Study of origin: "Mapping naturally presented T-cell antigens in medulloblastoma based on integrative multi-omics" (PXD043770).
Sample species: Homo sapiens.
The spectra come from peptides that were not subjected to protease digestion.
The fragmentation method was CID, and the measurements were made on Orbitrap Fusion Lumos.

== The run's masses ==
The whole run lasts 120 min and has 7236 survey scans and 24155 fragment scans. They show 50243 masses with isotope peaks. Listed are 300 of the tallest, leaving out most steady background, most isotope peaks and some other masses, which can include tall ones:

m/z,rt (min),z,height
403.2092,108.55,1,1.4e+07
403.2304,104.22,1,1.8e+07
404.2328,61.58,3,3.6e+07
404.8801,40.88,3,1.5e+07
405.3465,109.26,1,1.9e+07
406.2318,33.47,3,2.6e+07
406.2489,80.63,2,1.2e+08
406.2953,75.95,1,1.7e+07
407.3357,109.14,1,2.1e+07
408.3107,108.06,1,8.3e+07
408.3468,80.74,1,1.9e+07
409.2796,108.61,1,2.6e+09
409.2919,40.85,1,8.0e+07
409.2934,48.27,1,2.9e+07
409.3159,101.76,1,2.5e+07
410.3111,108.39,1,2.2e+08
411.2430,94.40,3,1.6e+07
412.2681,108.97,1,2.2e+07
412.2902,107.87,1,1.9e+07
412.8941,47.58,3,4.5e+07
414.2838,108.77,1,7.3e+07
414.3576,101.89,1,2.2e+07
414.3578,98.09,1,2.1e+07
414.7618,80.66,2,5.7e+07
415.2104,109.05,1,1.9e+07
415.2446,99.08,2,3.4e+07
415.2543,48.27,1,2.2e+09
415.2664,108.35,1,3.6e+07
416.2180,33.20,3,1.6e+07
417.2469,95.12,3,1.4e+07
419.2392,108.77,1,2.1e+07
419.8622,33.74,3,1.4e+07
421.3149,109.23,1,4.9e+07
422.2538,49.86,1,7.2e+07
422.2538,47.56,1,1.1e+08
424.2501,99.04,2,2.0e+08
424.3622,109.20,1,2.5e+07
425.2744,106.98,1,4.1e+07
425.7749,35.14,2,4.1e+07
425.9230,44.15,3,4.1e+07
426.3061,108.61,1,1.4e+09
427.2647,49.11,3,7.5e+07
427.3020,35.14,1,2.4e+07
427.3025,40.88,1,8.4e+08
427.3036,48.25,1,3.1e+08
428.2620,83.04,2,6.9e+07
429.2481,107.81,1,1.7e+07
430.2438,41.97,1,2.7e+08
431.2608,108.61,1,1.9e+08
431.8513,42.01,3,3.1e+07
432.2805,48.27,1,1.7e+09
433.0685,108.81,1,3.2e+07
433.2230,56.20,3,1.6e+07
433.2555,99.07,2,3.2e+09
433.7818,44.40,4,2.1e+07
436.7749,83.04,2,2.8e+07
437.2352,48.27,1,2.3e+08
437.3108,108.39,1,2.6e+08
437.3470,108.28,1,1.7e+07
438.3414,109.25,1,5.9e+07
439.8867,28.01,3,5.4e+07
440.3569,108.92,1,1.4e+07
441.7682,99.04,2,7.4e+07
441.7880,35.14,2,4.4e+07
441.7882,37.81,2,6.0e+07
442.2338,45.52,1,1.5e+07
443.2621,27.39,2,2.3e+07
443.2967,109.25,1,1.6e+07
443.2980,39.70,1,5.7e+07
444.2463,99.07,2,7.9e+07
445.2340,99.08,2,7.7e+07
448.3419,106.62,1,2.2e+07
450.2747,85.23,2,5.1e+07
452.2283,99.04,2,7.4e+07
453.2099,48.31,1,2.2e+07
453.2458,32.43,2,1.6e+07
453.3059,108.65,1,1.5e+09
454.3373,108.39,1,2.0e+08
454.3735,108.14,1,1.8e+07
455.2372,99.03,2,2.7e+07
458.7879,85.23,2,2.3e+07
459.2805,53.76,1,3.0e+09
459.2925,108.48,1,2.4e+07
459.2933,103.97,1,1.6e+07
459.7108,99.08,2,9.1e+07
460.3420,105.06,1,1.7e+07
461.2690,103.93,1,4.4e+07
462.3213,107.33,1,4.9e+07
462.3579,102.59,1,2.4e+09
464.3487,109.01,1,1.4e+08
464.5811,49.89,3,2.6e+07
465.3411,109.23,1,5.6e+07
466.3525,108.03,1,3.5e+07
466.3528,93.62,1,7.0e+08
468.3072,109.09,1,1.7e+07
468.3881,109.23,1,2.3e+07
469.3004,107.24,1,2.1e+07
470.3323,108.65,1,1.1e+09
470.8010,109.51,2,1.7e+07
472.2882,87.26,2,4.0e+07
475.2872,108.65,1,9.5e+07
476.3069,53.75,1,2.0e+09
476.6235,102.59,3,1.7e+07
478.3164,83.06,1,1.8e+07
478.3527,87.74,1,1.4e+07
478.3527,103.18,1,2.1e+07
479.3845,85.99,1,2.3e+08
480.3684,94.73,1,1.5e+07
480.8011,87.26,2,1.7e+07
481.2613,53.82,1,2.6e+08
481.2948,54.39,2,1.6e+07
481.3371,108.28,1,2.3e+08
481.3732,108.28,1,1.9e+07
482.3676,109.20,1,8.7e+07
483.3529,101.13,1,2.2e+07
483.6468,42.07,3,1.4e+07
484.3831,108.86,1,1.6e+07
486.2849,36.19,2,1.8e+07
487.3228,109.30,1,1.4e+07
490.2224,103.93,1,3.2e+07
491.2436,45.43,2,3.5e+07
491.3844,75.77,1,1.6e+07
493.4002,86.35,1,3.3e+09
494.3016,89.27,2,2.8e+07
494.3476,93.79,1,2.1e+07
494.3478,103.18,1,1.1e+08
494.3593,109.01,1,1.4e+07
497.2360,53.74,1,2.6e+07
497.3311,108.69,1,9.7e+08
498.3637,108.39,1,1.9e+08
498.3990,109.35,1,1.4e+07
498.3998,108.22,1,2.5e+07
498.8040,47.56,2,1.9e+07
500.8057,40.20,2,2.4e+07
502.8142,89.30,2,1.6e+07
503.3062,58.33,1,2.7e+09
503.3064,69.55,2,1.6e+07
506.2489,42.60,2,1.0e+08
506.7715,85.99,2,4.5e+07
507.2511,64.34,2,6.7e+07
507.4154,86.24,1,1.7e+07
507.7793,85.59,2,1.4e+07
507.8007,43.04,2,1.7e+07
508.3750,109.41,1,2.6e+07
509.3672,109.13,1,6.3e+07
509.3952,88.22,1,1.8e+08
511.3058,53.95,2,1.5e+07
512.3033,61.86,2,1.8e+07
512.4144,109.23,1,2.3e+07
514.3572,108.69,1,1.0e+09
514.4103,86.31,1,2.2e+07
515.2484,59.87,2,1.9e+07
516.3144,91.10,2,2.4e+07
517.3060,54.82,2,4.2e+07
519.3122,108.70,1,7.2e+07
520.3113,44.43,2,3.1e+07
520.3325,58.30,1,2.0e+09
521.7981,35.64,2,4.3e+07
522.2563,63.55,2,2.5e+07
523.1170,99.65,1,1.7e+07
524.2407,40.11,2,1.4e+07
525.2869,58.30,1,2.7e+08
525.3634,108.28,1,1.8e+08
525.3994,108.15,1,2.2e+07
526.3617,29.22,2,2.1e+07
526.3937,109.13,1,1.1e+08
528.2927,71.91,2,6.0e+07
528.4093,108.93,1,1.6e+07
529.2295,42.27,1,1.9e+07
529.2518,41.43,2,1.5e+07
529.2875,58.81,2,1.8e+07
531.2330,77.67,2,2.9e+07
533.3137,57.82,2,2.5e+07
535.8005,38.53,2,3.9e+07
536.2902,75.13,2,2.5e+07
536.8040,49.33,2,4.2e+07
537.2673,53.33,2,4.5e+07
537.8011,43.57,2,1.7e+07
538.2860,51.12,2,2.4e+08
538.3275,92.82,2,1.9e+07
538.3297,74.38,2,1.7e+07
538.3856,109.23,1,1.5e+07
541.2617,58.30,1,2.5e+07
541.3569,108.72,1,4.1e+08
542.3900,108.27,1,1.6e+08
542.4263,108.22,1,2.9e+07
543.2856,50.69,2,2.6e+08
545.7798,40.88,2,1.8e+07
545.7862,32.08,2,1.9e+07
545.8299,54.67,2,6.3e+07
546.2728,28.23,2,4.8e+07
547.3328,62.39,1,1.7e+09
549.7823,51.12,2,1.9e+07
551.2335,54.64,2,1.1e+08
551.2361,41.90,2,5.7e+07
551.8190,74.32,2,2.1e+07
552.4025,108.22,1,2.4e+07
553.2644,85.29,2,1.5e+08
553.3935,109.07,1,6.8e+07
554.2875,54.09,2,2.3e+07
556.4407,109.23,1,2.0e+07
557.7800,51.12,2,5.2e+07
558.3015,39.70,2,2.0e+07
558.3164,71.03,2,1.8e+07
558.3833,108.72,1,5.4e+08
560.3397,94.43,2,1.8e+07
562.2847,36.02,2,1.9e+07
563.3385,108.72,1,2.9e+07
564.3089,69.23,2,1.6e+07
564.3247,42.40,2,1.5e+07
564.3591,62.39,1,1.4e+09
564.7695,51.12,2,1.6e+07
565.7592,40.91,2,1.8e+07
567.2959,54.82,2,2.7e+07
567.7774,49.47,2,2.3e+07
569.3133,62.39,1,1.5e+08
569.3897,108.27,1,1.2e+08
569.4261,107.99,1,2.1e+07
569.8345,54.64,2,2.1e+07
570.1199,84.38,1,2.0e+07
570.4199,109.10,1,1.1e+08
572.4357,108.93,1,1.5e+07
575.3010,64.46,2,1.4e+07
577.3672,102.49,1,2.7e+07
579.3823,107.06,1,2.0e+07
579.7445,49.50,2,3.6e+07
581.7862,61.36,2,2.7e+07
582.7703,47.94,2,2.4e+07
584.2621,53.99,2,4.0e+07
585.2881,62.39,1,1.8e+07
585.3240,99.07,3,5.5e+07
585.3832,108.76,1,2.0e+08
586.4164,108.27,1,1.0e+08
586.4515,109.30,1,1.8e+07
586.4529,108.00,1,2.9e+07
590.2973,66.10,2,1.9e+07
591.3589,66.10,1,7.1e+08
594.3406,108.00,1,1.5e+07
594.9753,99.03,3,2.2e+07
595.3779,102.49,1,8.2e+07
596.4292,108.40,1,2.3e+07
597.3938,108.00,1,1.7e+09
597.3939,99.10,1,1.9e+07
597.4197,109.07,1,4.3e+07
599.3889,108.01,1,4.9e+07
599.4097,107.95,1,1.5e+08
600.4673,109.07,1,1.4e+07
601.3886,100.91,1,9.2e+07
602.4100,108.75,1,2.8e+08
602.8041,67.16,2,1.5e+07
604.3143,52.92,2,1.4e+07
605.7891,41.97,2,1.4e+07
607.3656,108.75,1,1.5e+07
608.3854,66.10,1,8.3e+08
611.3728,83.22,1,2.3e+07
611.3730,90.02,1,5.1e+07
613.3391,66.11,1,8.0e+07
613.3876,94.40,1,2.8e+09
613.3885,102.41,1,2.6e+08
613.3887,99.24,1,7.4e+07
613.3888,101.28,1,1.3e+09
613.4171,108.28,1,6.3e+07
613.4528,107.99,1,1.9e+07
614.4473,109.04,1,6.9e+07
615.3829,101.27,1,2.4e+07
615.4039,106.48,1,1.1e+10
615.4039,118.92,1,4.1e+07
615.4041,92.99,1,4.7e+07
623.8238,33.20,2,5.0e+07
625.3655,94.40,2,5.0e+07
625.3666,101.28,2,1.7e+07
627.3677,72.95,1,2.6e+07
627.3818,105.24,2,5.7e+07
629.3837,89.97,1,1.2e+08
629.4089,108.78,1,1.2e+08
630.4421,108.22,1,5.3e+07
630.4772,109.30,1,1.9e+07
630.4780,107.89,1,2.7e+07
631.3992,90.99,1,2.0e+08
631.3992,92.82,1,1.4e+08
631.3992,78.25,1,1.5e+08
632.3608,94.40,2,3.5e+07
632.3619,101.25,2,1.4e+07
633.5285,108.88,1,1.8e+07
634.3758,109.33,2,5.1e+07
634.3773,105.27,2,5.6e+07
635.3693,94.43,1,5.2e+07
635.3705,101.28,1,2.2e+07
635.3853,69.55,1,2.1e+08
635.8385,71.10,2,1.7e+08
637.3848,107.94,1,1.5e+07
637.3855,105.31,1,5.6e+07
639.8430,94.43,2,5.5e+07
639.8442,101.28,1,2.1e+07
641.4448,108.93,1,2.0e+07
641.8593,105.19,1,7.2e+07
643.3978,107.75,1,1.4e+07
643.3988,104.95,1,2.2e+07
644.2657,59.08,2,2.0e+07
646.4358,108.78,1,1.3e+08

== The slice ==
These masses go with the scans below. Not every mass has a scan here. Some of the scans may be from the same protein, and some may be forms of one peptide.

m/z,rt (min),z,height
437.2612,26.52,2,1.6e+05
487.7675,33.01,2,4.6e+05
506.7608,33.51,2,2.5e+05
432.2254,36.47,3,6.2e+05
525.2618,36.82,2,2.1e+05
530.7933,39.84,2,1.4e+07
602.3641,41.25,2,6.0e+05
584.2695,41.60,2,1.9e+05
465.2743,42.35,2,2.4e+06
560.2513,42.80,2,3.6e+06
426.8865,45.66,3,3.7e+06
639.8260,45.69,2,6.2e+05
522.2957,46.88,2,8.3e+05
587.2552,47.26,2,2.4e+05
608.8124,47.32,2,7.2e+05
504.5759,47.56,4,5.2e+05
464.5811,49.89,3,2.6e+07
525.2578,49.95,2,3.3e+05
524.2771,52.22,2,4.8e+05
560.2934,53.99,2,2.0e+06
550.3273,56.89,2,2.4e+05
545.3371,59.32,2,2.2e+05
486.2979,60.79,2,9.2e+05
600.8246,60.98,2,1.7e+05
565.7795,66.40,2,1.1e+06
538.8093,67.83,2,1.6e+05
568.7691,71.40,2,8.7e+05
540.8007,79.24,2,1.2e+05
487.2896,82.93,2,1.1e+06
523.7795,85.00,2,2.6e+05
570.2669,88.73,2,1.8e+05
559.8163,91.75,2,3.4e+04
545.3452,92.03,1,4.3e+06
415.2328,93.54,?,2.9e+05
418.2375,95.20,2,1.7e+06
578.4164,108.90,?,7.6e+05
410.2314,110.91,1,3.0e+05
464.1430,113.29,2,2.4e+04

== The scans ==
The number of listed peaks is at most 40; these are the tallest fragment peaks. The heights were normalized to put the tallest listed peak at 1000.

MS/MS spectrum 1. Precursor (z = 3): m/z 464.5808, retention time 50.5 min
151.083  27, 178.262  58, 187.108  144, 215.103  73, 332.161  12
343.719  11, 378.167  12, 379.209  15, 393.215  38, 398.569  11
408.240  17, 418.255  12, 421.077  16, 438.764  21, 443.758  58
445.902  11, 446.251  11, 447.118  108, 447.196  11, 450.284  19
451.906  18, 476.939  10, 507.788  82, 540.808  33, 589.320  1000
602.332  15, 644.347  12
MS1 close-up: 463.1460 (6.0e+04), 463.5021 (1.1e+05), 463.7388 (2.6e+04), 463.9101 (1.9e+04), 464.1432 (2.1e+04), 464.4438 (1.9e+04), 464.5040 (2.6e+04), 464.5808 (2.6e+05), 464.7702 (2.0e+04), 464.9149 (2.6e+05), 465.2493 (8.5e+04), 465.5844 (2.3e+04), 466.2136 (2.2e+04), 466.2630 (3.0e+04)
Interpretation: DVYQAELRELR
How sure: very high
Peaks accounted for: 187.108 is a2 | 215.103 is b2 | 343.719 is y5++ | 378.167 is b3 | 393.215 is y9+++ | 408.240 is y6++ | 443.758 is y7++ | 507.788 is y8++ | 589.320 is y9++

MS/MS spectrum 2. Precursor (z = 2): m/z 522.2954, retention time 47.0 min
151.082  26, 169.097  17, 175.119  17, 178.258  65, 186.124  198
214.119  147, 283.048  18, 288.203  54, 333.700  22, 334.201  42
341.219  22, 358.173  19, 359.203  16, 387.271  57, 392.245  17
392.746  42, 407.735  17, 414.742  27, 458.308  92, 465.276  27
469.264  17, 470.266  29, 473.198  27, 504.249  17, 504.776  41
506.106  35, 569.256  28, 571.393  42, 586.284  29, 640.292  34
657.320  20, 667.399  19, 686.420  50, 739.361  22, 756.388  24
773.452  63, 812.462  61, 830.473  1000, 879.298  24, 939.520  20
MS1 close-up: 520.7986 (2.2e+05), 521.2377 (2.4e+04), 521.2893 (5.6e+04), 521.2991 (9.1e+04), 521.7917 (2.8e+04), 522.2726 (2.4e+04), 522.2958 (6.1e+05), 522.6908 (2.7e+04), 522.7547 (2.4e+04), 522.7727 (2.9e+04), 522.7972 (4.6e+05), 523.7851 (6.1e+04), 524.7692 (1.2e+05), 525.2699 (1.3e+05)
Interpretation: NVGSDIAVLR
How sure: very high
Peaks accounted for: 175.119 is y1 | 186.124 is a2 | 214.119 is b2 | 288.203 is y2 | 358.173 is b4 | 387.271 is y3 | 458.308 is y4 | 465.276 is y9++ | 473.198 is b5 | 569.256 is b6-NH3 | 571.393 is y5 | 586.284 is b6 | 640.292 is b7-NH3 | 657.320 is b7 | 686.420 is y6 | 739.361 is b8-NH3 | 756.388 is b8 | 773.452 is y7 | 812.462 is y8-H2O | 830.473 is y8

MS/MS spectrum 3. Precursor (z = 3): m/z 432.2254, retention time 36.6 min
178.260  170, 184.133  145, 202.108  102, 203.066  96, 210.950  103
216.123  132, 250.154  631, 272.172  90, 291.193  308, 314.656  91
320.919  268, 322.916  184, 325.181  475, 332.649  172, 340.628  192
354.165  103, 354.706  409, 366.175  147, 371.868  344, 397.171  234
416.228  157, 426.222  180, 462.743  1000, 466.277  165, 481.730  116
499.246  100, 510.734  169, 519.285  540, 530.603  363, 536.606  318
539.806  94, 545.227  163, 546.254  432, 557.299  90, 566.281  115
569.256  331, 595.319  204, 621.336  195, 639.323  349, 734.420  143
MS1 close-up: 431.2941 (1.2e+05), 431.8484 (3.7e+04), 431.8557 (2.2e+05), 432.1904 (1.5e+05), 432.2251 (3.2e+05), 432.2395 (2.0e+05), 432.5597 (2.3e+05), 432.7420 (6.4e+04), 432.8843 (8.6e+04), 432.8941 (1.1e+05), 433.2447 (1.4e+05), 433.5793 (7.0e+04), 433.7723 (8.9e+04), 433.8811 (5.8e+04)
Interpretation: QEISEIEKRY
How sure: very high
Peaks accounted for: 354.165 is b3-NH3 | 354.706 is y5++ | 426.222 is prec-H2O+++ | 462.743 is y7++ | 466.277 is y3 | 519.285 is y8++ | 557.299 is b9++ | 569.256 is b5-H2O | 595.319 is y4

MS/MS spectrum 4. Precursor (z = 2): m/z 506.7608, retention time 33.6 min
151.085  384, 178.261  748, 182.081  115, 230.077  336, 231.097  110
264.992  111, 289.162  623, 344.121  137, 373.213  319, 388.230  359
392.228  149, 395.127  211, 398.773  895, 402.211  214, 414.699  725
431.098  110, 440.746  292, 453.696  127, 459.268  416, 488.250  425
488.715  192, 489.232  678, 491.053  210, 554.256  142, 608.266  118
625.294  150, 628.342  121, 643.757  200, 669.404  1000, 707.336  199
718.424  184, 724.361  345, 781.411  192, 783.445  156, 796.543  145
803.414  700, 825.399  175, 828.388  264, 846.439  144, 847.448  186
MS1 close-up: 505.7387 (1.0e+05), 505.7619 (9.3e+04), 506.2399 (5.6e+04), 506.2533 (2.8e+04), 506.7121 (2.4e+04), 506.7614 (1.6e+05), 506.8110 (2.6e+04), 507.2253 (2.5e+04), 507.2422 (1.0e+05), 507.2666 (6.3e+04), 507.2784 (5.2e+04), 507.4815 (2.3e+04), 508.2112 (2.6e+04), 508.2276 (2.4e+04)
Interpretation: DNNPLAVNR
How sure: very high
Peaks accounted for: 230.077 is b2 | 289.162 is y2 | 344.121 is b3 | 388.230 is y3 | 392.228 is y7++ | 459.268 is y4 | 554.256 is b5 | 608.266 is b6-NH3 | 625.294 is b6 | 669.404 is y6 | 707.336 is b7-NH3 | 724.361 is b7 | 783.445 is y7

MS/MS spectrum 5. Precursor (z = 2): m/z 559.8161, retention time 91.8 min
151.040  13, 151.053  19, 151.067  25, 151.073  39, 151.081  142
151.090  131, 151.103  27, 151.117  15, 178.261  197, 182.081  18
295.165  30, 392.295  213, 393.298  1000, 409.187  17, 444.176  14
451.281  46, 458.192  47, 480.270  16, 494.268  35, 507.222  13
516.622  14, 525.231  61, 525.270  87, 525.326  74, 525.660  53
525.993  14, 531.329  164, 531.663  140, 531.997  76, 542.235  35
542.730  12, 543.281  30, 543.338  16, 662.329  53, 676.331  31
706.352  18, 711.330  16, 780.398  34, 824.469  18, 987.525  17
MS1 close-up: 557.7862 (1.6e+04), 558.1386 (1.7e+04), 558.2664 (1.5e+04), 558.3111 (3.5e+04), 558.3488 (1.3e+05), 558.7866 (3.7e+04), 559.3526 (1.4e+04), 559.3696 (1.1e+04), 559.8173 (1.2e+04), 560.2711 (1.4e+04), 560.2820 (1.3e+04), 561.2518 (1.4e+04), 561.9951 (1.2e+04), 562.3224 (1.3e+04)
Interpretation: KIPWDALIY
How sure: moderate
Peaks accounted for: 182.081 is y1 | 295.165 is y2 | 525.326 is b4 | 780.398 is y6 | 824.469 is b7

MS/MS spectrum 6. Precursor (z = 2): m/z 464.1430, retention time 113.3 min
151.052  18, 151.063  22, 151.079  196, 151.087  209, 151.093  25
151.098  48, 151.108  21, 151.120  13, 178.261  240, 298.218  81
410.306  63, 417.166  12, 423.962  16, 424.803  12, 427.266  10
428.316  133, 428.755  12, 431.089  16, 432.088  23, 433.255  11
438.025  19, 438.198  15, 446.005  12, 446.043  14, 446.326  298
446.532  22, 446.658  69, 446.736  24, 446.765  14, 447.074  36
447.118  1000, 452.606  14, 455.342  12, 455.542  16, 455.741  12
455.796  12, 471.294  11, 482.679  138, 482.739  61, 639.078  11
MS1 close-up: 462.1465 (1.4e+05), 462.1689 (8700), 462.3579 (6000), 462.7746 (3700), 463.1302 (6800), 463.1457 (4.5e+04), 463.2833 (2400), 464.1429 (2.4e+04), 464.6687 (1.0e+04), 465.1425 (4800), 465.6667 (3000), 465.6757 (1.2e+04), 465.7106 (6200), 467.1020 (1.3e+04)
Interpretation: not identified

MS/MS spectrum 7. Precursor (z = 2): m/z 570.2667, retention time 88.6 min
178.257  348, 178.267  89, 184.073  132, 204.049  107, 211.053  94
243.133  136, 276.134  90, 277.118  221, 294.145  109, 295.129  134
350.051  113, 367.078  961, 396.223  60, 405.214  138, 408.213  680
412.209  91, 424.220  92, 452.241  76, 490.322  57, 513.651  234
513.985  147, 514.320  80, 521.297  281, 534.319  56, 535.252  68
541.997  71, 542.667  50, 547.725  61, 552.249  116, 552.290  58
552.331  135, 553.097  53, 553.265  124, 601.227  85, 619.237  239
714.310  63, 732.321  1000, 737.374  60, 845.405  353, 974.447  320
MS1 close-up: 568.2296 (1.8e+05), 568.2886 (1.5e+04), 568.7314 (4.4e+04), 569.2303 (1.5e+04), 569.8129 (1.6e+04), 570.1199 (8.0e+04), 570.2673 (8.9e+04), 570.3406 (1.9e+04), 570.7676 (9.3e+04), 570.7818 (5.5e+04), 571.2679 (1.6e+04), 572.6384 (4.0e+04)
Interpretation: SEWSEIIEF
How sure: very high
Peaks accounted for: 243.133 is internal EI | 277.118 is y2-H2O | 295.129 is y2 | 408.213 is y3 | 521.297 is y4 | 601.227 is b5-H2O | 619.237 is b5 | 714.310 is b6-H2O | 732.321 is b6 | 737.374 is y6 | 845.405 is b7 | 974.447 is b8

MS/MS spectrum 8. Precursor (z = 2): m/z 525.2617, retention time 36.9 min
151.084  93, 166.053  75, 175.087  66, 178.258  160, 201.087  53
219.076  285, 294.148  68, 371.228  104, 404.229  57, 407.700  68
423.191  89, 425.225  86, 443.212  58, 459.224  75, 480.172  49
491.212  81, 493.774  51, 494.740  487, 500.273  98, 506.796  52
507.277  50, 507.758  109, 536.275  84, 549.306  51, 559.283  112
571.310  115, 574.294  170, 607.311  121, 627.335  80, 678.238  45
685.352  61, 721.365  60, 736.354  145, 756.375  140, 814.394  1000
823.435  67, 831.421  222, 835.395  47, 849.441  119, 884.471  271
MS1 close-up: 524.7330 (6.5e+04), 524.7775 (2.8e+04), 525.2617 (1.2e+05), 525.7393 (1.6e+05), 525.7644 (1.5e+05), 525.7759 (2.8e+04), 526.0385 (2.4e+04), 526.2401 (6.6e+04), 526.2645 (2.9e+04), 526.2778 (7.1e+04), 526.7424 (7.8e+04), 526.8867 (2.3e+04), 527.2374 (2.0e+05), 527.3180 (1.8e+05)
Interpretation: AEIEALEKM(ox)
How sure: very high
Peaks accounted for: 166.053 is y1 | 201.087 is b2 | 294.148 is y2 | 371.228 is internal LEK | 423.191 is y3 | 425.225 is y7++ | 443.212 is b4 | 536.275 is y4 | 607.311 is y5 | 627.335 is b6 | 736.354 is y6 | 756.375 is b7 | 831.421 is y7-H2O | 849.441 is y7 | 884.471 is b8

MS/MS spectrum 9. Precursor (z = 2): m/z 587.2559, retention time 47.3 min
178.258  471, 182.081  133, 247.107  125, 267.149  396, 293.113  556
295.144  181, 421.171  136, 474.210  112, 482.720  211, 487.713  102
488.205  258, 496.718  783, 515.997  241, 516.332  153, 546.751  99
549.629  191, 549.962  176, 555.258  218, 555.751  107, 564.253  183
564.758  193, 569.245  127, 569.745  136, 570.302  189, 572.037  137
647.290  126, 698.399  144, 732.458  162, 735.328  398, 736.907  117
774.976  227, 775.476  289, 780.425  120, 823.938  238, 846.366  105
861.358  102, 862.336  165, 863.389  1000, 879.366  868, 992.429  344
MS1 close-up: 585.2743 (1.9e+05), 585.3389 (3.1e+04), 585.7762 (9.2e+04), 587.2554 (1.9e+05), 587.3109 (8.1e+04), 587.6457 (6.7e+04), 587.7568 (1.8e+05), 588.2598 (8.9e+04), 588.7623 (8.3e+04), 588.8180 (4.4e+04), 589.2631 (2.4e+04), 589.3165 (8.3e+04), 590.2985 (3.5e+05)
Interpretation: FFGM(ox)HVQEY
How sure: very high
Peaks accounted for: 182.081 is y1 | 267.149 is a2 | 293.113 is y2-H2O | 295.144 is b2 | 421.171 is y3-H2O | 487.713 is b8-H2O++ | 488.205 is b8-NH3++ | 496.718 is b8++ | 555.258 is prec-CH4SO++ | 735.328 is b6 | 846.366 is b7-NH3 | 861.358 is y7-H2O | 862.336 is y7-NH3 | 863.389 is b7 | 879.366 is y7 | 992.429 is b8

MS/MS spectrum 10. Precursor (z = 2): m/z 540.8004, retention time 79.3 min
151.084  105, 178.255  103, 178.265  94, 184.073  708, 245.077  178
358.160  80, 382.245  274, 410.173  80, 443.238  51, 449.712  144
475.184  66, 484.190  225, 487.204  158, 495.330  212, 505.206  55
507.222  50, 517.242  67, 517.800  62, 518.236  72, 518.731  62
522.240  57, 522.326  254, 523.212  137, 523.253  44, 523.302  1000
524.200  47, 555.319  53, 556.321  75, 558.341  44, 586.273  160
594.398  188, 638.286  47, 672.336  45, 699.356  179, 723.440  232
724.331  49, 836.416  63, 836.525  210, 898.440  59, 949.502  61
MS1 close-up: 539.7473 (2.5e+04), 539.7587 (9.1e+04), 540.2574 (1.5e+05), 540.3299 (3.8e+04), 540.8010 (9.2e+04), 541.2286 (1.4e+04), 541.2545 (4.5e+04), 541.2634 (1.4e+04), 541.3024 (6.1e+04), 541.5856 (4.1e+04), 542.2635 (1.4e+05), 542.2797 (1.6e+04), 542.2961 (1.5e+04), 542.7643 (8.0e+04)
Interpretation: DELEVIHLI
How sure: very high
Peaks accounted for: 245.077 is b2 | 358.160 is b3 | 382.245 is y3 | 487.204 is b4 | 495.330 is y4 | 586.273 is b5 | 594.398 is y5 | 699.356 is b6 | 723.440 is y6 | 836.416 is b7 | 836.525 is y7 | 949.502 is b8

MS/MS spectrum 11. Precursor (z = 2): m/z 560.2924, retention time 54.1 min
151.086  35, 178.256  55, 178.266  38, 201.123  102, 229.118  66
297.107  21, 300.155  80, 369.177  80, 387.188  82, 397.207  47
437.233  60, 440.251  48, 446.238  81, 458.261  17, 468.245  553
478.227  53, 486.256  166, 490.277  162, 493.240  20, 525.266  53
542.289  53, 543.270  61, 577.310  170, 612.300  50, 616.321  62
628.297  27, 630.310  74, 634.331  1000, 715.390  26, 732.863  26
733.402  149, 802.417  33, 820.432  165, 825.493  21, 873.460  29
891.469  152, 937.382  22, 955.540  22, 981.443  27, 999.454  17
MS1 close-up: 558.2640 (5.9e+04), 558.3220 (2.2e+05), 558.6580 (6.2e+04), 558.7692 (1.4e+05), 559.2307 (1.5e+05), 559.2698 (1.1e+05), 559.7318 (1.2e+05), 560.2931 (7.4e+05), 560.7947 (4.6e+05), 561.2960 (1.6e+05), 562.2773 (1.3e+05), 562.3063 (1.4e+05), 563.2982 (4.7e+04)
Interpretation: DIASVGSPFAR
How sure: very high
Peaks accounted for: 201.123 is a2 | 229.118 is b2 | 300.155 is b3 | 369.177 is b4-H2O | 387.188 is b4 | 437.233 is y9-H2O++ | 446.238 is y9++ | 458.261 is a5 | 468.245 is b5-H2O | 486.256 is b5 | 490.277 is y4 | 525.266 is b6-H2O | 577.310 is y5 | 612.300 is b7-H2O | 616.321 is y6-H2O | 630.310 is b7 | 634.331 is y6 | 715.390 is y7-H2O | 733.402 is y7 | 802.417 is y8-H2O | 820.432 is y8 | 873.460 is y9-H2O | 891.469 is y9

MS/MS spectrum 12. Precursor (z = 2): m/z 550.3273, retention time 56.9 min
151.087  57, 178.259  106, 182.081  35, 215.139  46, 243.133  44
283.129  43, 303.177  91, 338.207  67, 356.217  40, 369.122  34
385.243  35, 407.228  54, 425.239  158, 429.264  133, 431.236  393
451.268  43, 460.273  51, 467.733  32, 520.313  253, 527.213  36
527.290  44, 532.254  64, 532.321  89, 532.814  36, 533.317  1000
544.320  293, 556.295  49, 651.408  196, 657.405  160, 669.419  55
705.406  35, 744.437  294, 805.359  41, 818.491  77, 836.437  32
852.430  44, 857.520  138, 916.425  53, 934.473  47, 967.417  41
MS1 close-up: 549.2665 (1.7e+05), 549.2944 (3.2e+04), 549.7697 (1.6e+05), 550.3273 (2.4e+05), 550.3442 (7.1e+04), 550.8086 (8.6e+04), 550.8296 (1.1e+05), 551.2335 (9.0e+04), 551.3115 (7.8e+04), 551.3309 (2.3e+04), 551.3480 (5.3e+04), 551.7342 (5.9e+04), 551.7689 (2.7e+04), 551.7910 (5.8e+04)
Interpretation: EILSLIQQR
How sure: very high
Peaks accounted for: 215.139 is a2 | 243.133 is b2 | 303.177 is y2 | 338.207 is b3-H2O | 356.217 is b3 | 425.239 is b4-H2O | 429.264 is y7++ | 431.236 is y3 | 527.290 is y4-NH3 | 544.320 is y4 | 651.408 is b6-H2O | 657.405 is y5 | 669.419 is b6 | 744.437 is y6 | 857.520 is y7

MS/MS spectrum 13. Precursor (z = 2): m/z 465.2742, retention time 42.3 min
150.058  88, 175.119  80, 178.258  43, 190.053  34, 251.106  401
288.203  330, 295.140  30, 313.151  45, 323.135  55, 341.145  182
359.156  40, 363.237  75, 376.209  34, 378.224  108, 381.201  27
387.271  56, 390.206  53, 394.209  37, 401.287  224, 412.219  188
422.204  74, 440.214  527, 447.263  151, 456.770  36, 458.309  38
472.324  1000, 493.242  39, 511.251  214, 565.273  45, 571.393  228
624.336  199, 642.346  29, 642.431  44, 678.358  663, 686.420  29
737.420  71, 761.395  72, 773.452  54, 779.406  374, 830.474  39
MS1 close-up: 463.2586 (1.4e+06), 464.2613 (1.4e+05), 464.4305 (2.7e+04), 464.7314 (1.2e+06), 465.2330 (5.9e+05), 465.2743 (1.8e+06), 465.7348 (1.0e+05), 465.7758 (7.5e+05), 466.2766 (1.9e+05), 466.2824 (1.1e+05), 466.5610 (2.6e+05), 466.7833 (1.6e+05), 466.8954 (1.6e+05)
Compared with scan 2, this peptide measures about 114.04 Da lighter. Recurring here: that scan's y1, y2, y3, y4, y5, y6, y7 and y8. Moved by the same mass: that scan's b5 to 359.156 (b4 here), b8 to 642.346 (b7 here).
Interpretation: VGSDIAVLR
How sure: very high
Peaks accounted for: 175.119 is y1 | 288.203 is y2 | 341.145 is b4-H2O | 359.156 is b4 | 378.224 is y7-H2O++ | 387.271 is y3 | 458.309 is y4 | 571.393 is y5 | 624.336 is b7-H2O | 642.346 is b7 | 686.420 is y6 | 737.420 is b8-H2O | 773.452 is y7 | 830.474 is y8

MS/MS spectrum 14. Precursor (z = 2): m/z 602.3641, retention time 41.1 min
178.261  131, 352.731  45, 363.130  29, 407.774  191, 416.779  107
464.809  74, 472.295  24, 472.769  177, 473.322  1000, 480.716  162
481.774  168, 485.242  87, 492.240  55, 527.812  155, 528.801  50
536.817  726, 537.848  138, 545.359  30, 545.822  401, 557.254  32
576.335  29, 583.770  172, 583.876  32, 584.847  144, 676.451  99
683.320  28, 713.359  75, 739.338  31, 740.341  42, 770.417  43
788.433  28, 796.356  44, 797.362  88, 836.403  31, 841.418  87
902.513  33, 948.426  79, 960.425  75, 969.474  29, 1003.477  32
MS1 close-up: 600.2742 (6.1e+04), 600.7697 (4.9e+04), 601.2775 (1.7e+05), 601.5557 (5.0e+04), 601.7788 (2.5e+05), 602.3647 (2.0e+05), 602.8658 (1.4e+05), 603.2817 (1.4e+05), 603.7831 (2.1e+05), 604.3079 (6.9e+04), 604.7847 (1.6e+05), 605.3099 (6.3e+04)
Interpretation: EEIRFLRKI
How sure: very high
Peaks accounted for: 416.779 is y6++ | 464.809 is y7-NH3++ | 472.769 is b7++ | 473.322 is y7++ | 527.812 is b8-H2O++ | 536.817 is b8++ | 537.848 is y8++ | 545.359 is internal FLRK | 676.451 is y5 | 770.417 is b6-H2O | 788.433 is b6

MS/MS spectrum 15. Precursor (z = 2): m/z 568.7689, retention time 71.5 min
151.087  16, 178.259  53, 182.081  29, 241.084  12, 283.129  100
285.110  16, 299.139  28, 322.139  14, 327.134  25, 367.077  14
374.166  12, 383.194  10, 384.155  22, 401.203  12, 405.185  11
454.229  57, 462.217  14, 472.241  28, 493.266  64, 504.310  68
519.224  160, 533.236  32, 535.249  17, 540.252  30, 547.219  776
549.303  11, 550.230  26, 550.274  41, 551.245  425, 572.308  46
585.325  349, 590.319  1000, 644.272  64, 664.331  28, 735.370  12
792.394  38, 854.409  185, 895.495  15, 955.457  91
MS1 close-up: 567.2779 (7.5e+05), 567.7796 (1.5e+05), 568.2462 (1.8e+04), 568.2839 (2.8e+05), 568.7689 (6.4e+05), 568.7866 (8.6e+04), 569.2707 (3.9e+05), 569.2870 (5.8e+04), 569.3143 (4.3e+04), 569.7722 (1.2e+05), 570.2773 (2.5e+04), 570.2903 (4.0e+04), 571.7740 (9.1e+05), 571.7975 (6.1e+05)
Interpretation: YYGYPPLTY
How sure: very high
Peaks accounted for: 182.081 is y1 | 283.129 is y2 | 299.139 is a2 | 327.134 is b2 | 384.155 is b3 | 493.266 is y4 | 519.224 is a4 | 547.219 is b4 | 572.308 is y5-H2O | 590.319 is y5 | 644.272 is b5 | 735.370 is y6-H2O | 792.394 is y7-H2O | 854.409 is b7 | 955.457 is b8

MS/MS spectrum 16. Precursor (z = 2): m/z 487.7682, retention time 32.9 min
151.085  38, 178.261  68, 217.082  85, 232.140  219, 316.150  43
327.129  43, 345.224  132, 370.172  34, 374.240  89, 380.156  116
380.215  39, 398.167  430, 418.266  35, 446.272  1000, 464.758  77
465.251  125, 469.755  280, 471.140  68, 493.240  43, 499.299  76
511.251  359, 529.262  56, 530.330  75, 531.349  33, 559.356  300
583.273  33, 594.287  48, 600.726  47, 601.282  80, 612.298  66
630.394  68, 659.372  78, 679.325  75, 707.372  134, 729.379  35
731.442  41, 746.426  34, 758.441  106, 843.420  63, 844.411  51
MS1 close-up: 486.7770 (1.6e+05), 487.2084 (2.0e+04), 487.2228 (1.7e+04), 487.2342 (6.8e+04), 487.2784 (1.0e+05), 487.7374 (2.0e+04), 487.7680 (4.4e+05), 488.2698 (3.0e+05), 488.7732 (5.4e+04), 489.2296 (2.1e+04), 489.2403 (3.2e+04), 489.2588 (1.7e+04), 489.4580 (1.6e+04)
Interpretation: ENTAITIGR
How sure: very high
Peaks accounted for: 232.140 is y2 | 327.129 is b3-H2O | 345.224 is y3 | 398.167 is b4-H2O | 446.272 is y4 | 511.251 is b5-H2O | 529.262 is b5 | 559.356 is y5 | 612.298 is b6-H2O | 630.394 is y6 | 731.442 is y7

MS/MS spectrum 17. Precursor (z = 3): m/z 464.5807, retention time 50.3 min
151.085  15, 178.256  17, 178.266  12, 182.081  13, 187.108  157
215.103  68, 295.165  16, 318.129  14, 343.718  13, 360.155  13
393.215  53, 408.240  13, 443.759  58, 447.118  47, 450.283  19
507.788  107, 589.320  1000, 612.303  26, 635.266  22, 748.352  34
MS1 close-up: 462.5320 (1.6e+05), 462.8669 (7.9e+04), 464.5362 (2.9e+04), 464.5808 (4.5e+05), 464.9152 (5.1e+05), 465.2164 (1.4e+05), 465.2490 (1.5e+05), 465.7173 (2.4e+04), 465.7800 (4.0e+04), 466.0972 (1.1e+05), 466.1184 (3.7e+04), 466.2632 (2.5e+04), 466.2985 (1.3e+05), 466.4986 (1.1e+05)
The same precursor as scan 1 and at about the same time. Recurring here: scan 1's b2, y5++, y6++, y7++, y8++, y9++ and y9+++.
Interpretation: DVYQAELRELR
How sure: very high
Peaks accounted for: 187.108 is a2 | 215.103 is b2 | 343.718 is y5++ | 360.155 is b3-H2O | 393.215 is y9+++ | 408.240 is y6++ | 443.759 is y7++ | 507.788 is y8++ | 589.320 is y9++

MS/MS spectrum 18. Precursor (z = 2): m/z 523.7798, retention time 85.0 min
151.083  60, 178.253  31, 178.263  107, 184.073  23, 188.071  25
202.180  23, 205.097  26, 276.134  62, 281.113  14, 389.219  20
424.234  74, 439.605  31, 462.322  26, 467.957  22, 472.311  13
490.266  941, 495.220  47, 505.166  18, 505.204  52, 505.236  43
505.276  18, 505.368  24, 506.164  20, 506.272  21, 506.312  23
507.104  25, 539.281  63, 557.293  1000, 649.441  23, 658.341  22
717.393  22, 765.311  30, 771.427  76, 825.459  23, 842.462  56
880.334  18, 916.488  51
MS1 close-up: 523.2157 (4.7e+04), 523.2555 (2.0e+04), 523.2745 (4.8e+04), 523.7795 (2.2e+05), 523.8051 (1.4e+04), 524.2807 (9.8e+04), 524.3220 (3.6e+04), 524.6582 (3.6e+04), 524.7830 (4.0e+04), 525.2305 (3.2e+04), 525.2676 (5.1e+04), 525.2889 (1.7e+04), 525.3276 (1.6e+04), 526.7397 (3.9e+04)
Interpretation: SEIGGITIAW
How sure: very high
Peaks accounted for: 205.097 is y1 | 276.134 is y2 | 389.219 is y3 | 490.266 is y4 | 539.281 is b6-H2O | 557.293 is b6 | 658.341 is b7 | 717.393 is y7 | 771.427 is b8 | 842.462 is b9

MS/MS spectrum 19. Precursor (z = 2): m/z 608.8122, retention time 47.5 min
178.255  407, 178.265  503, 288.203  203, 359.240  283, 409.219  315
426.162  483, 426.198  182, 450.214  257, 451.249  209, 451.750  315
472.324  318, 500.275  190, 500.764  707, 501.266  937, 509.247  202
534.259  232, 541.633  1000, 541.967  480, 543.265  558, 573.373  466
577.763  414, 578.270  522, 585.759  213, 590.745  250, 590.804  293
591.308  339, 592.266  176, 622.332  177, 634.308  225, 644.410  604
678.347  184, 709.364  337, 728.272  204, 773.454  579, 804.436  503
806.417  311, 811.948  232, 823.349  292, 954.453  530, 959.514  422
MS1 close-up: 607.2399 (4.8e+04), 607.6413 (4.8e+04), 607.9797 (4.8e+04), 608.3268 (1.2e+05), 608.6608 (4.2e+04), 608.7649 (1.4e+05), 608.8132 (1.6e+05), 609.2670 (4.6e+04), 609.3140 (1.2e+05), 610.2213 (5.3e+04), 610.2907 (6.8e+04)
Interpretation: QEADEATLARL
How sure: very high
Peaks accounted for: 288.203 is y2 | 359.240 is y3 | 426.162 is b4-H2O | 472.324 is y4 | 534.259 is b10-H2O++ | 543.265 is b10++ | 573.373 is y5 | 644.410 is y6 | 728.272 is b7-NH3 | 773.454 is y7 | 959.514 is y9

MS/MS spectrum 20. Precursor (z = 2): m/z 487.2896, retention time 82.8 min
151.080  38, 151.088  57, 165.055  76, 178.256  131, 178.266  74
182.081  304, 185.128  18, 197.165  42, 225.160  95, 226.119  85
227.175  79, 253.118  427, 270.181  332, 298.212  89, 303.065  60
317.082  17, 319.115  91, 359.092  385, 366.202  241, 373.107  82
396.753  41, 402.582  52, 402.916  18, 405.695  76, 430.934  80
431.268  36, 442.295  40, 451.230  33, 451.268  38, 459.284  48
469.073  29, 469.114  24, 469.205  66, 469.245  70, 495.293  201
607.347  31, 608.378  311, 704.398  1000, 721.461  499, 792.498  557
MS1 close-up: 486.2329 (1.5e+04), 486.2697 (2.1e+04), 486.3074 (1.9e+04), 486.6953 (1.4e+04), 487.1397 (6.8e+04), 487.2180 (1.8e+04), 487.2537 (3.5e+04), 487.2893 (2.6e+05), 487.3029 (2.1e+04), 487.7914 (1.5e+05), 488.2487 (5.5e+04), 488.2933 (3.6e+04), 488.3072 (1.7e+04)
Interpretation: GVLPQLLAY
How sure: very high
Peaks accounted for: 182.081 is y1 | 185.128 is internal LA | 226.119 is internal PQ | 227.175 is internal LL | 253.118 is y2 | 270.181 is b3 | 298.212 is internal LLA | 366.202 is y3 | 495.293 is b5 | 607.347 is y5 | 608.378 is b6 | 704.398 is y6 | 721.461 is b7 | 792.498 is b8

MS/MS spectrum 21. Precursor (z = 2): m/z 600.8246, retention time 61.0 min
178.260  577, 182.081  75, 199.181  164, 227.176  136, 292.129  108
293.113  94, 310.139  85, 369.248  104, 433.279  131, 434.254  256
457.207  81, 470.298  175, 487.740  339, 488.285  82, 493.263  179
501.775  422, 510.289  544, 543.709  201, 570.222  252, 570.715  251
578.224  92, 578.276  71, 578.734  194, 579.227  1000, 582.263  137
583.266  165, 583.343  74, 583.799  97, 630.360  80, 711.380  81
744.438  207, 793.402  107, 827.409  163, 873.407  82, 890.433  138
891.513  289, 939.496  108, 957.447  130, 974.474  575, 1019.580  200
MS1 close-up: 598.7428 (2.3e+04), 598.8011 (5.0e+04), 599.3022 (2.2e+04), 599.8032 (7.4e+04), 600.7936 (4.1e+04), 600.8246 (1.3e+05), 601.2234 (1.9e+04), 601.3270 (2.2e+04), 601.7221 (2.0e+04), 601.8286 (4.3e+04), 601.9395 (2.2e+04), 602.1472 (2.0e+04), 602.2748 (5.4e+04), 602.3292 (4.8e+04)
Interpretation: LLFNKQFQY
How sure: very high
Peaks accounted for: 182.081 is y1 | 199.181 is a2 | 227.176 is b2 | 292.129 is y2-H2O | 293.113 is y2-NH3 | 310.139 is y2 | 457.207 is y3 | 487.740 is y7++ | 488.285 is b4 | 501.775 is b8-NH3++ | 510.289 is b8++ | 744.438 is b6 | 827.409 is y6 | 891.513 is b7 | 957.447 is y7-NH3 | 974.474 is y7 | 1019.580 is b8

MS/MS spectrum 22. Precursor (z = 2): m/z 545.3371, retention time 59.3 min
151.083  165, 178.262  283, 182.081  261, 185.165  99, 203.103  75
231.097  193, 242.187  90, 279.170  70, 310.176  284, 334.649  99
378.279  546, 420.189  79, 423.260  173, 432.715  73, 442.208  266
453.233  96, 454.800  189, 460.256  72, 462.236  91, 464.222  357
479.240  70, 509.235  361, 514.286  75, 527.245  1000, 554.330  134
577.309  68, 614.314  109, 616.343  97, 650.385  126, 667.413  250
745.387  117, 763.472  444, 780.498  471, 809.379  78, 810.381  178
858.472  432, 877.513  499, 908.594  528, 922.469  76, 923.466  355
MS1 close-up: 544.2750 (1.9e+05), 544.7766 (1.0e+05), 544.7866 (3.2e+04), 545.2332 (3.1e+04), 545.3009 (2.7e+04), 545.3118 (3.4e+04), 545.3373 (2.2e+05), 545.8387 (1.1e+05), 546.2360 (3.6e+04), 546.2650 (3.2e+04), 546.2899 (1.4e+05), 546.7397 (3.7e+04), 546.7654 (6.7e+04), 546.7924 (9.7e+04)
Interpretation: VINNLILKY
How sure: moderate
Close rivals: QSPKLLIKY [very low]
Another sequence also explains some of the peaks.
Peaks accounted for, assuming the first: 182.081 is y1 | 185.165 is a2 | 310.176 is y2 | 423.260 is y3 | 454.800 is b8++ | 554.330 is b5 | 650.385 is b6-NH3 | 667.413 is b6 | 763.472 is y6 | 780.498 is b7 | 877.513 is y7 | 908.594 is b8

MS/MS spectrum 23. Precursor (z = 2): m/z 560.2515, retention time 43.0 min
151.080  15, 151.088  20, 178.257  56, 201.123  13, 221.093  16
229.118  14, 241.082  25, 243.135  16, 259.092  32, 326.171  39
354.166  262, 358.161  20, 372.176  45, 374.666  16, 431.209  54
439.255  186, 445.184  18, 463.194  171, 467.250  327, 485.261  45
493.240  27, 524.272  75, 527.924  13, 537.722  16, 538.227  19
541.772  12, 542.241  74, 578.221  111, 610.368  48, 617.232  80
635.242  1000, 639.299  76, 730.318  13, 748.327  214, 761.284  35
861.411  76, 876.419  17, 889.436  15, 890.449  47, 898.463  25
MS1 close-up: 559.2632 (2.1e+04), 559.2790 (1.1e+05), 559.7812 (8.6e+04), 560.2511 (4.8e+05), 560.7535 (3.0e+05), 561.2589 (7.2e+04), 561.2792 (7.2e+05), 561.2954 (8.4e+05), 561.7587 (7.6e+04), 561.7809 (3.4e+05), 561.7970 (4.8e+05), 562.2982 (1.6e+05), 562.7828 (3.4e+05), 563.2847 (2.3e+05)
Interpretation: EELLGDGHSY
How sure: very high
Peaks accounted for: 241.082 is b2-H2O | 243.135 is internal EL | 259.092 is b2 | 354.166 is b3-H2O | 372.176 is b3 | 374.666 is y7++ | 431.209 is y8++ | 445.184 is y4-H2O | 463.194 is y4 | 467.250 is b4-H2O | 485.261 is b4 | 524.272 is b5-H2O | 578.221 is y5 | 617.232 is y6-H2O | 635.242 is y6 | 639.299 is b6-H2O | 730.318 is y7-H2O | 748.327 is y7 | 861.411 is y8

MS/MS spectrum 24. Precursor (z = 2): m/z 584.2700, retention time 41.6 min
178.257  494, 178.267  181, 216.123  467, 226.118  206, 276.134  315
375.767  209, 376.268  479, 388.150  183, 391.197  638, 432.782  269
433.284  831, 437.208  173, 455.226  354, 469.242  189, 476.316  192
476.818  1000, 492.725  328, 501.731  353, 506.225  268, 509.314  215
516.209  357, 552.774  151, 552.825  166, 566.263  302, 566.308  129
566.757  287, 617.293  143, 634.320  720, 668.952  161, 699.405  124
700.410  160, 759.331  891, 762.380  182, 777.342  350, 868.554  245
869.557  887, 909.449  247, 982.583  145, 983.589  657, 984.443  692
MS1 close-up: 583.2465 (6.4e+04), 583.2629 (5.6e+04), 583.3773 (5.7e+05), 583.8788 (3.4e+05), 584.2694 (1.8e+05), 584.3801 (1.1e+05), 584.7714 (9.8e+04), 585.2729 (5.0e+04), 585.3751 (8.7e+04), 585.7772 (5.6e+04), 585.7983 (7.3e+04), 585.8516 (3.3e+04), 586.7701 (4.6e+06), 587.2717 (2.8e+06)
Interpretation: EEFQKDPQF
How sure: very high
Peaks accounted for: 276.134 is y2-H2O | 388.150 is b3-H2O | 391.197 is y3 | 455.226 is y7++ | 469.242 is internal QKDP | 492.725 is b8-H2O++ | 501.731 is b8++ | 506.225 is y4 | 516.209 is b4-H2O | 617.293 is y5-NH3 | 634.320 is y5 | 759.331 is b6-H2O | 762.380 is y6 | 777.342 is b6 | 909.449 is y7 | 984.443 is b8-H2O

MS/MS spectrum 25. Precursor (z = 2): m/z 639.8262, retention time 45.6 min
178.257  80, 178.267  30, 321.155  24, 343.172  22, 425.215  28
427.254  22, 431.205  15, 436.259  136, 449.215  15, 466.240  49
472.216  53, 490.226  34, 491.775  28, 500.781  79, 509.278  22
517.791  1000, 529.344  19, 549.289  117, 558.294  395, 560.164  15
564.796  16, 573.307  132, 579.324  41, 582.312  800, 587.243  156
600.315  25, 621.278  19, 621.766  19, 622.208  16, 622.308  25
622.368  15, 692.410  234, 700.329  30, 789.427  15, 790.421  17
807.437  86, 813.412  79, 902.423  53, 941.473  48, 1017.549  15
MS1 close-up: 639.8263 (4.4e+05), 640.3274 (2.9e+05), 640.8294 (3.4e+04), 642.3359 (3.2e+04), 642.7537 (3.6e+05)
Interpretation: DEARDLIQRY
How sure: very high
Peaks accounted for: 321.155 is y2-NH3 | 343.172 is internal ARD | 449.215 is y3-NH3 | 466.240 is y3 | 472.216 is b4 | 509.278 is y8-NH3++ | 517.791 is y8++ | 549.289 is b9++ | 573.307 is y9-H2O++ | 579.324 is y4 | 582.312 is y9++ | 587.243 is b5 | 692.410 is y5 | 700.329 is b6 | 789.427 is y6-H2O | 807.437 is y6 | 813.412 is b7 | 941.473 is b8 | 1017.549 is y8-NH3

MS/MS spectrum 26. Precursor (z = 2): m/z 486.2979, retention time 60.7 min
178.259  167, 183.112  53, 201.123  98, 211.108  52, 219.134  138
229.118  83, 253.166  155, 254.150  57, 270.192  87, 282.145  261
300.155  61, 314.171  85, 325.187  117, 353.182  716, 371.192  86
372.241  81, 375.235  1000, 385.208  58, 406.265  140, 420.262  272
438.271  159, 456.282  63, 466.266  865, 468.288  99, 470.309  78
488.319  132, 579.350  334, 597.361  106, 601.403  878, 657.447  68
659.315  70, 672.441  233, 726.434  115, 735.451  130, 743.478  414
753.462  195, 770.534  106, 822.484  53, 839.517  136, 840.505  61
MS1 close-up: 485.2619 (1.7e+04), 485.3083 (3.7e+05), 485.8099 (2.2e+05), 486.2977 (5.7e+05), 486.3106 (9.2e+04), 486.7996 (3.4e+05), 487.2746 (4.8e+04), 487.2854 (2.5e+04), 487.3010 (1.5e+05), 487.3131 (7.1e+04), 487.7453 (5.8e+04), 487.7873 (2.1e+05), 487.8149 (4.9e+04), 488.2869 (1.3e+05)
Interpretation: EVAALIRSL
How sure: very high
Peaks accounted for: 201.123 is a2 | 211.108 is b2-H2O | 219.134 is y2 | 229.118 is b2 | 270.192 is internal IR | 282.145 is b3-H2O | 300.155 is b3 | 353.182 is b4-H2O | 371.192 is b4 | 372.241 is y7++ | 375.235 is y3 | 466.266 is b5-H2O | 470.309 is y4-H2O | 488.319 is y4 | 579.350 is b6-H2O | 597.361 is b6 | 601.403 is y5 | 672.441 is y6 | 735.451 is b7-H2O | 743.478 is y7 | 753.462 is b7 | 822.484 is b8-H2O

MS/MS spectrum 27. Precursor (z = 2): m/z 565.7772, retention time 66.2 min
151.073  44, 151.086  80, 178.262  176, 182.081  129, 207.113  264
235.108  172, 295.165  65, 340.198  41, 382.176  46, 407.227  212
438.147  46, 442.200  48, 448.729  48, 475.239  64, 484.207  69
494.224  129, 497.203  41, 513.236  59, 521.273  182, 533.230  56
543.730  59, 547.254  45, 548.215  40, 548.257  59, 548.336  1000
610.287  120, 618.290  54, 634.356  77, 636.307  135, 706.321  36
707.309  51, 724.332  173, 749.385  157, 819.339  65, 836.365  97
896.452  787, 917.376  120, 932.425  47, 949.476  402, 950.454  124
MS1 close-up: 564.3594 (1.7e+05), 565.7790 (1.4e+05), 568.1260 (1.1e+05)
Interpretation: SFFDLNPKY
How sure: very high
Peaks accounted for: 182.081 is y1 | 207.113 is a2 | 235.108 is b2 | 340.198 is internal NPK | 382.176 is b3 | 407.227 is y3 | 448.729 is y7++ | 475.239 is b8++ | 497.203 is b4 | 521.273 is y4 | 610.287 is b5 | 634.356 is y5 | 706.321 is b6-H2O | 707.309 is b6-NH3 | 724.332 is b6 | 749.385 is y6 | 896.452 is y7 | 949.476 is b8

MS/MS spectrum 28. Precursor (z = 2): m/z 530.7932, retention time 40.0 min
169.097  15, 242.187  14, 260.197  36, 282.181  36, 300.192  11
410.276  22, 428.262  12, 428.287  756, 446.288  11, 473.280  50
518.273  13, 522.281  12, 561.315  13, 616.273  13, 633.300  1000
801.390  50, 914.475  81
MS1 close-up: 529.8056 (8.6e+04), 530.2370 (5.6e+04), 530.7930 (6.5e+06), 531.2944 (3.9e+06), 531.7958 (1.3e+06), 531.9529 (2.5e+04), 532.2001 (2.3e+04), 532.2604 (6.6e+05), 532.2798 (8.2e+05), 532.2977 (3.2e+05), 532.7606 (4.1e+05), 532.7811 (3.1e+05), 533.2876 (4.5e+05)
Interpretation: DVFRDPALK
How sure: very high
Peaks accounted for: 169.097 is internal PA | 242.187 is y2-H2O | 260.197 is y2 | 282.181 is internal PAL | 410.276 is y4-H2O | 428.287 is y4 | 473.280 is y8++ | 518.273 is b4 | 522.281 is prec-NH3++ | 616.273 is b5-NH3 | 633.300 is b5 | 801.390 is b7 | 914.475 is b8

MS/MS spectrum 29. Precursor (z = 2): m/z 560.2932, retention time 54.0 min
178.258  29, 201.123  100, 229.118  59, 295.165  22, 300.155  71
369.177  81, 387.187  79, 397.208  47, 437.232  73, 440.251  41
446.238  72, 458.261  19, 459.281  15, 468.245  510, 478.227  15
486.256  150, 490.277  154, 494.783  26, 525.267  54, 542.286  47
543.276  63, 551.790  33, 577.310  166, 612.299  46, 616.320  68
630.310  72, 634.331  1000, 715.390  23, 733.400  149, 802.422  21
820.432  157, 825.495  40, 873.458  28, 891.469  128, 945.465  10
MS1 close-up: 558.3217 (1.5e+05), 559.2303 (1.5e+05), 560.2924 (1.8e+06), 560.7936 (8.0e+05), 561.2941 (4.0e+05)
The same precursor as scan 11 and at about the same time. The peaks in common include scan 11's b7, y4, y5, y6, y7, y8, y9 and y9++.
Interpretation: DIASVGSPFAR
How sure: very high
Peaks accounted for: 201.123 is a2 | 229.118 is b2 | 300.155 is b3 | 369.177 is b4-H2O | 387.187 is b4 | 437.232 is y9-H2O++ | 446.238 is y9++ | 458.261 is a5 | 468.245 is b5-H2O | 486.256 is b5 | 490.277 is y4 | 525.267 is b6-H2O | 543.276 is b6 | 577.310 is y5 | 612.299 is b7-H2O | 616.320 is y6-H2O | 630.310 is b7 | 634.331 is y6 | 715.390 is y7-H2O | 733.400 is y7 | 802.422 is y8-H2O | 820.432 is y8 | 873.458 is y9-H2O | 891.469 is y9 | 945.465 is b10

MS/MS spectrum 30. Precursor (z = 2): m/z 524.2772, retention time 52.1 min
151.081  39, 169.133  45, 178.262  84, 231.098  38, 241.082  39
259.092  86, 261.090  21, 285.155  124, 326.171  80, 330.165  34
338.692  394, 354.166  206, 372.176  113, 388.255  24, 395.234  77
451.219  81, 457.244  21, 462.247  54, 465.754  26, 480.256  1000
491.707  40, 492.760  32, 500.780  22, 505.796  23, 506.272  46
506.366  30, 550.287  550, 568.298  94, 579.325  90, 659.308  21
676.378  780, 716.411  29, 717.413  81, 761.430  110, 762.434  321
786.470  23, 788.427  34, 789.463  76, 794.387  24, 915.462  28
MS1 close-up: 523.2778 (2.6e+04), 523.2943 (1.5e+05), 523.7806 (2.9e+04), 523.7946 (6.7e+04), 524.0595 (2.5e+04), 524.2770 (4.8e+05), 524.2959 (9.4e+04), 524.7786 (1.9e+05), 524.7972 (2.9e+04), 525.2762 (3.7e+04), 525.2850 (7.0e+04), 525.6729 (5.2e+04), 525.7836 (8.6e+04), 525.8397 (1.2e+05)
Interpretation: EELPVPHNI
How sure: very high
Peaks accounted for: 231.098 is a2 | 241.082 is b2-H2O | 259.092 is b2 | 338.692 is y6++ | 354.166 is b3-H2O | 372.176 is b3 | 395.234 is y7++ | 451.219 is b4-H2O | 462.247 is y4-H2O | 480.256 is y4 | 550.287 is b5-H2O | 568.298 is b5 | 579.325 is y5 | 676.378 is y6 | 789.463 is y7

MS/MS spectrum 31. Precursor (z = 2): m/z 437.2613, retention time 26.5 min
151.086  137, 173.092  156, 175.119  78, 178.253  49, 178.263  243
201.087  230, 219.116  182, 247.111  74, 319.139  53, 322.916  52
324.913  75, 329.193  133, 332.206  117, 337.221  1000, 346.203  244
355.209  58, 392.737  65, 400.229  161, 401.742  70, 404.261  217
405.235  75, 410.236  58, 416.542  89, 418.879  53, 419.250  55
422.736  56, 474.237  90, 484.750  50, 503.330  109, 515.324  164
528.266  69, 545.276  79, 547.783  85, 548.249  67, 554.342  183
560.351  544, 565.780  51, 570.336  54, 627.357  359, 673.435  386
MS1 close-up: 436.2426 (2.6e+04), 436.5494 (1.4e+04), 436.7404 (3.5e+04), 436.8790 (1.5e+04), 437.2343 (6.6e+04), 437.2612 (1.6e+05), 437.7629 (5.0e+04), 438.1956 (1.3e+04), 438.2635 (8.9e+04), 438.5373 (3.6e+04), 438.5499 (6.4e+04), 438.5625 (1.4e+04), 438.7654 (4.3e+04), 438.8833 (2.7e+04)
Interpretation: AELGVTKR
How sure: very high
Peaks accounted for: 173.092 is a2 | 175.119 is y1 | 201.087 is b2 | 337.221 is y6++ | 392.737 is y7-H2O++ | 401.742 is y7++ | 404.261 is y3 | 503.330 is y4 | 560.351 is y5 | 673.435 is y6

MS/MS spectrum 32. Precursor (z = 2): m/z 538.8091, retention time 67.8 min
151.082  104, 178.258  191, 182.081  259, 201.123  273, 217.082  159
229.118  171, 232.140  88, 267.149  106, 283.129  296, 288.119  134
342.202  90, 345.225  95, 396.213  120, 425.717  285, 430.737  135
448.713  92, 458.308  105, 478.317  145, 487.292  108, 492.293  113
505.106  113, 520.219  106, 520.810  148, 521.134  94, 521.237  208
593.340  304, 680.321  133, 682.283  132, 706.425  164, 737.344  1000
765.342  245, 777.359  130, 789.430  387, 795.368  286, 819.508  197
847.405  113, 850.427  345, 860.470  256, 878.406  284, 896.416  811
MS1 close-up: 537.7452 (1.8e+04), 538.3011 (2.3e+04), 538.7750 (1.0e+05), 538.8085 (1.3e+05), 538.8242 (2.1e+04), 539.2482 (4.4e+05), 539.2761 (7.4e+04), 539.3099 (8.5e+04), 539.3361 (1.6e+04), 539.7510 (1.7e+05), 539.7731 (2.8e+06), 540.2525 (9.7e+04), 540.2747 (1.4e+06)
Interpretation: QELLTRLGF
How sure: high
Peaks accounted for: 492.293 is y4 | 593.340 is y5 | 706.425 is y6 | 819.508 is y7
Likely interfering peptide: FFGGEGSLTY/2 at m/z 539.25, with 182.081 is y1 | 283.129 is y2 | 396.213 is y3 | 682.283 is b7 | 795.368 is b8 | 896.416 is b9

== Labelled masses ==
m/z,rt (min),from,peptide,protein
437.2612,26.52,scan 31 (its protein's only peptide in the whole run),AELGVTKR,FAM32A (rests on one peptide)
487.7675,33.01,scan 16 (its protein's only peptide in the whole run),ENTAITIGR,TNPO1 (rests on one peptide)
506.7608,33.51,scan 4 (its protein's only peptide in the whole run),DNNPLAVNR,THUMPD3 (rests on one peptide)
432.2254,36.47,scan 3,QEISEIEKRY,DTX3L
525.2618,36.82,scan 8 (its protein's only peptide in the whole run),AEIEALEKM(ox),RIOK3 (rests on one peptide)
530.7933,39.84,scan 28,DVFRDPALK,RPL27
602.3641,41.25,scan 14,EEIRFLRKI,GFAP
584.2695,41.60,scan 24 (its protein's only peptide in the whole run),EEFQKDPQF,STAM2 (rests on one peptide)
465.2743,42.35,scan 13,VGSDIAVLR,ATF6
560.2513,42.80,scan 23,EELLGDGHSY,PSMB4
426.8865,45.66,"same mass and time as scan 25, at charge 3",DEARDLIQRY,PRPF8
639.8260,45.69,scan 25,DEARDLIQRY,PRPF8
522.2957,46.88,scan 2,NVGSDIAVLR,ATF6
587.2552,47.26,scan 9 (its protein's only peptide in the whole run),FFGM(ox)HVQEY,EP300 (or a close relative) (rests on one peptide)
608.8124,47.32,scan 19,QEADEATLARL,GFAP
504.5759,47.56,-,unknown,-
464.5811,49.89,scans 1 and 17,DVYQAELRELR,GFAP
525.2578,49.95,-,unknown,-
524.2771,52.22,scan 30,EELPVPHNI,PHYHIPL
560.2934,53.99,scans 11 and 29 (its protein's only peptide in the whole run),DIASVGSPFAR,CACNA1A (rests on one peptide)
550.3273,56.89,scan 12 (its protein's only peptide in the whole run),EILSLIQQR,EXOC3L2 (rests on one peptide)
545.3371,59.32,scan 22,VINNLILKY (uncertain),"VPS13B, if the peptide is right"
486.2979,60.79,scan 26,EVAALIRSL,PRPF8
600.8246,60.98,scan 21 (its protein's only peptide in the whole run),LLFNKQFQY,PTGS2 (rests on one peptide)
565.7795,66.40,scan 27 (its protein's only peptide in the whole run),SFFDLNPKY,FERMT1 (or a close relative) (rests on one peptide)
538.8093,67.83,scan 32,QELLTRLGF,TANC1
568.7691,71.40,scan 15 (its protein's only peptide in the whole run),YYGYPPLTY,SLC66A3 (rests on one peptide)
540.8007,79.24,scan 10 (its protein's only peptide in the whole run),DELEVIHLI,RO60 (rests on one peptide)
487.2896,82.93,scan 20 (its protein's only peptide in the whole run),GVLPQLLAY,TM6SF1 (rests on one peptide)
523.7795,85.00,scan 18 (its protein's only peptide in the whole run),SEIGGITIAW,STAT5A (or a close relative) (rests on one peptide)
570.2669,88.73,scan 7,SEWSEIIEF,PHYHIPL
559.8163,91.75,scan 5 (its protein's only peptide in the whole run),KIPWDALIY (uncertain),"DNAH6, if the peptide is right (rests on one peptide)"
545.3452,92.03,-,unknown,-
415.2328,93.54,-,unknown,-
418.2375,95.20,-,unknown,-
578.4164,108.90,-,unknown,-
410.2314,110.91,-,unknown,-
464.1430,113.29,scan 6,unknown,-

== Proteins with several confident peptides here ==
- Scans 1, 14, 17 and 19: 3 peptides of Glial fibrillary acidic protein (GFAP, P14136). These scans cover residues 114-124, 174-184 and 195-203 of its 432 residues.
- Scans 2 and 13: 2 peptides of Cyclic AMP-dependent transcription factor ATF-6 alpha (ATF6, P18850). These scans cover residues 299-308 of its 670 residues.
- Scans 7 and 30: 2 peptides of Phytanoyl-CoA hydroxylase-interacting protein-like (PHYHIPL, Q96FC7). These scans cover residues 48-56 and 148-156 of its 376 residues.
- Scans 25 and 26: 2 peptides of Pre-mRNA-processing-splicing factor 8 (PRPF8, Q6P2Q9). These scans cover residues 1104-1113 and 1844-1852 of its 2335 residues.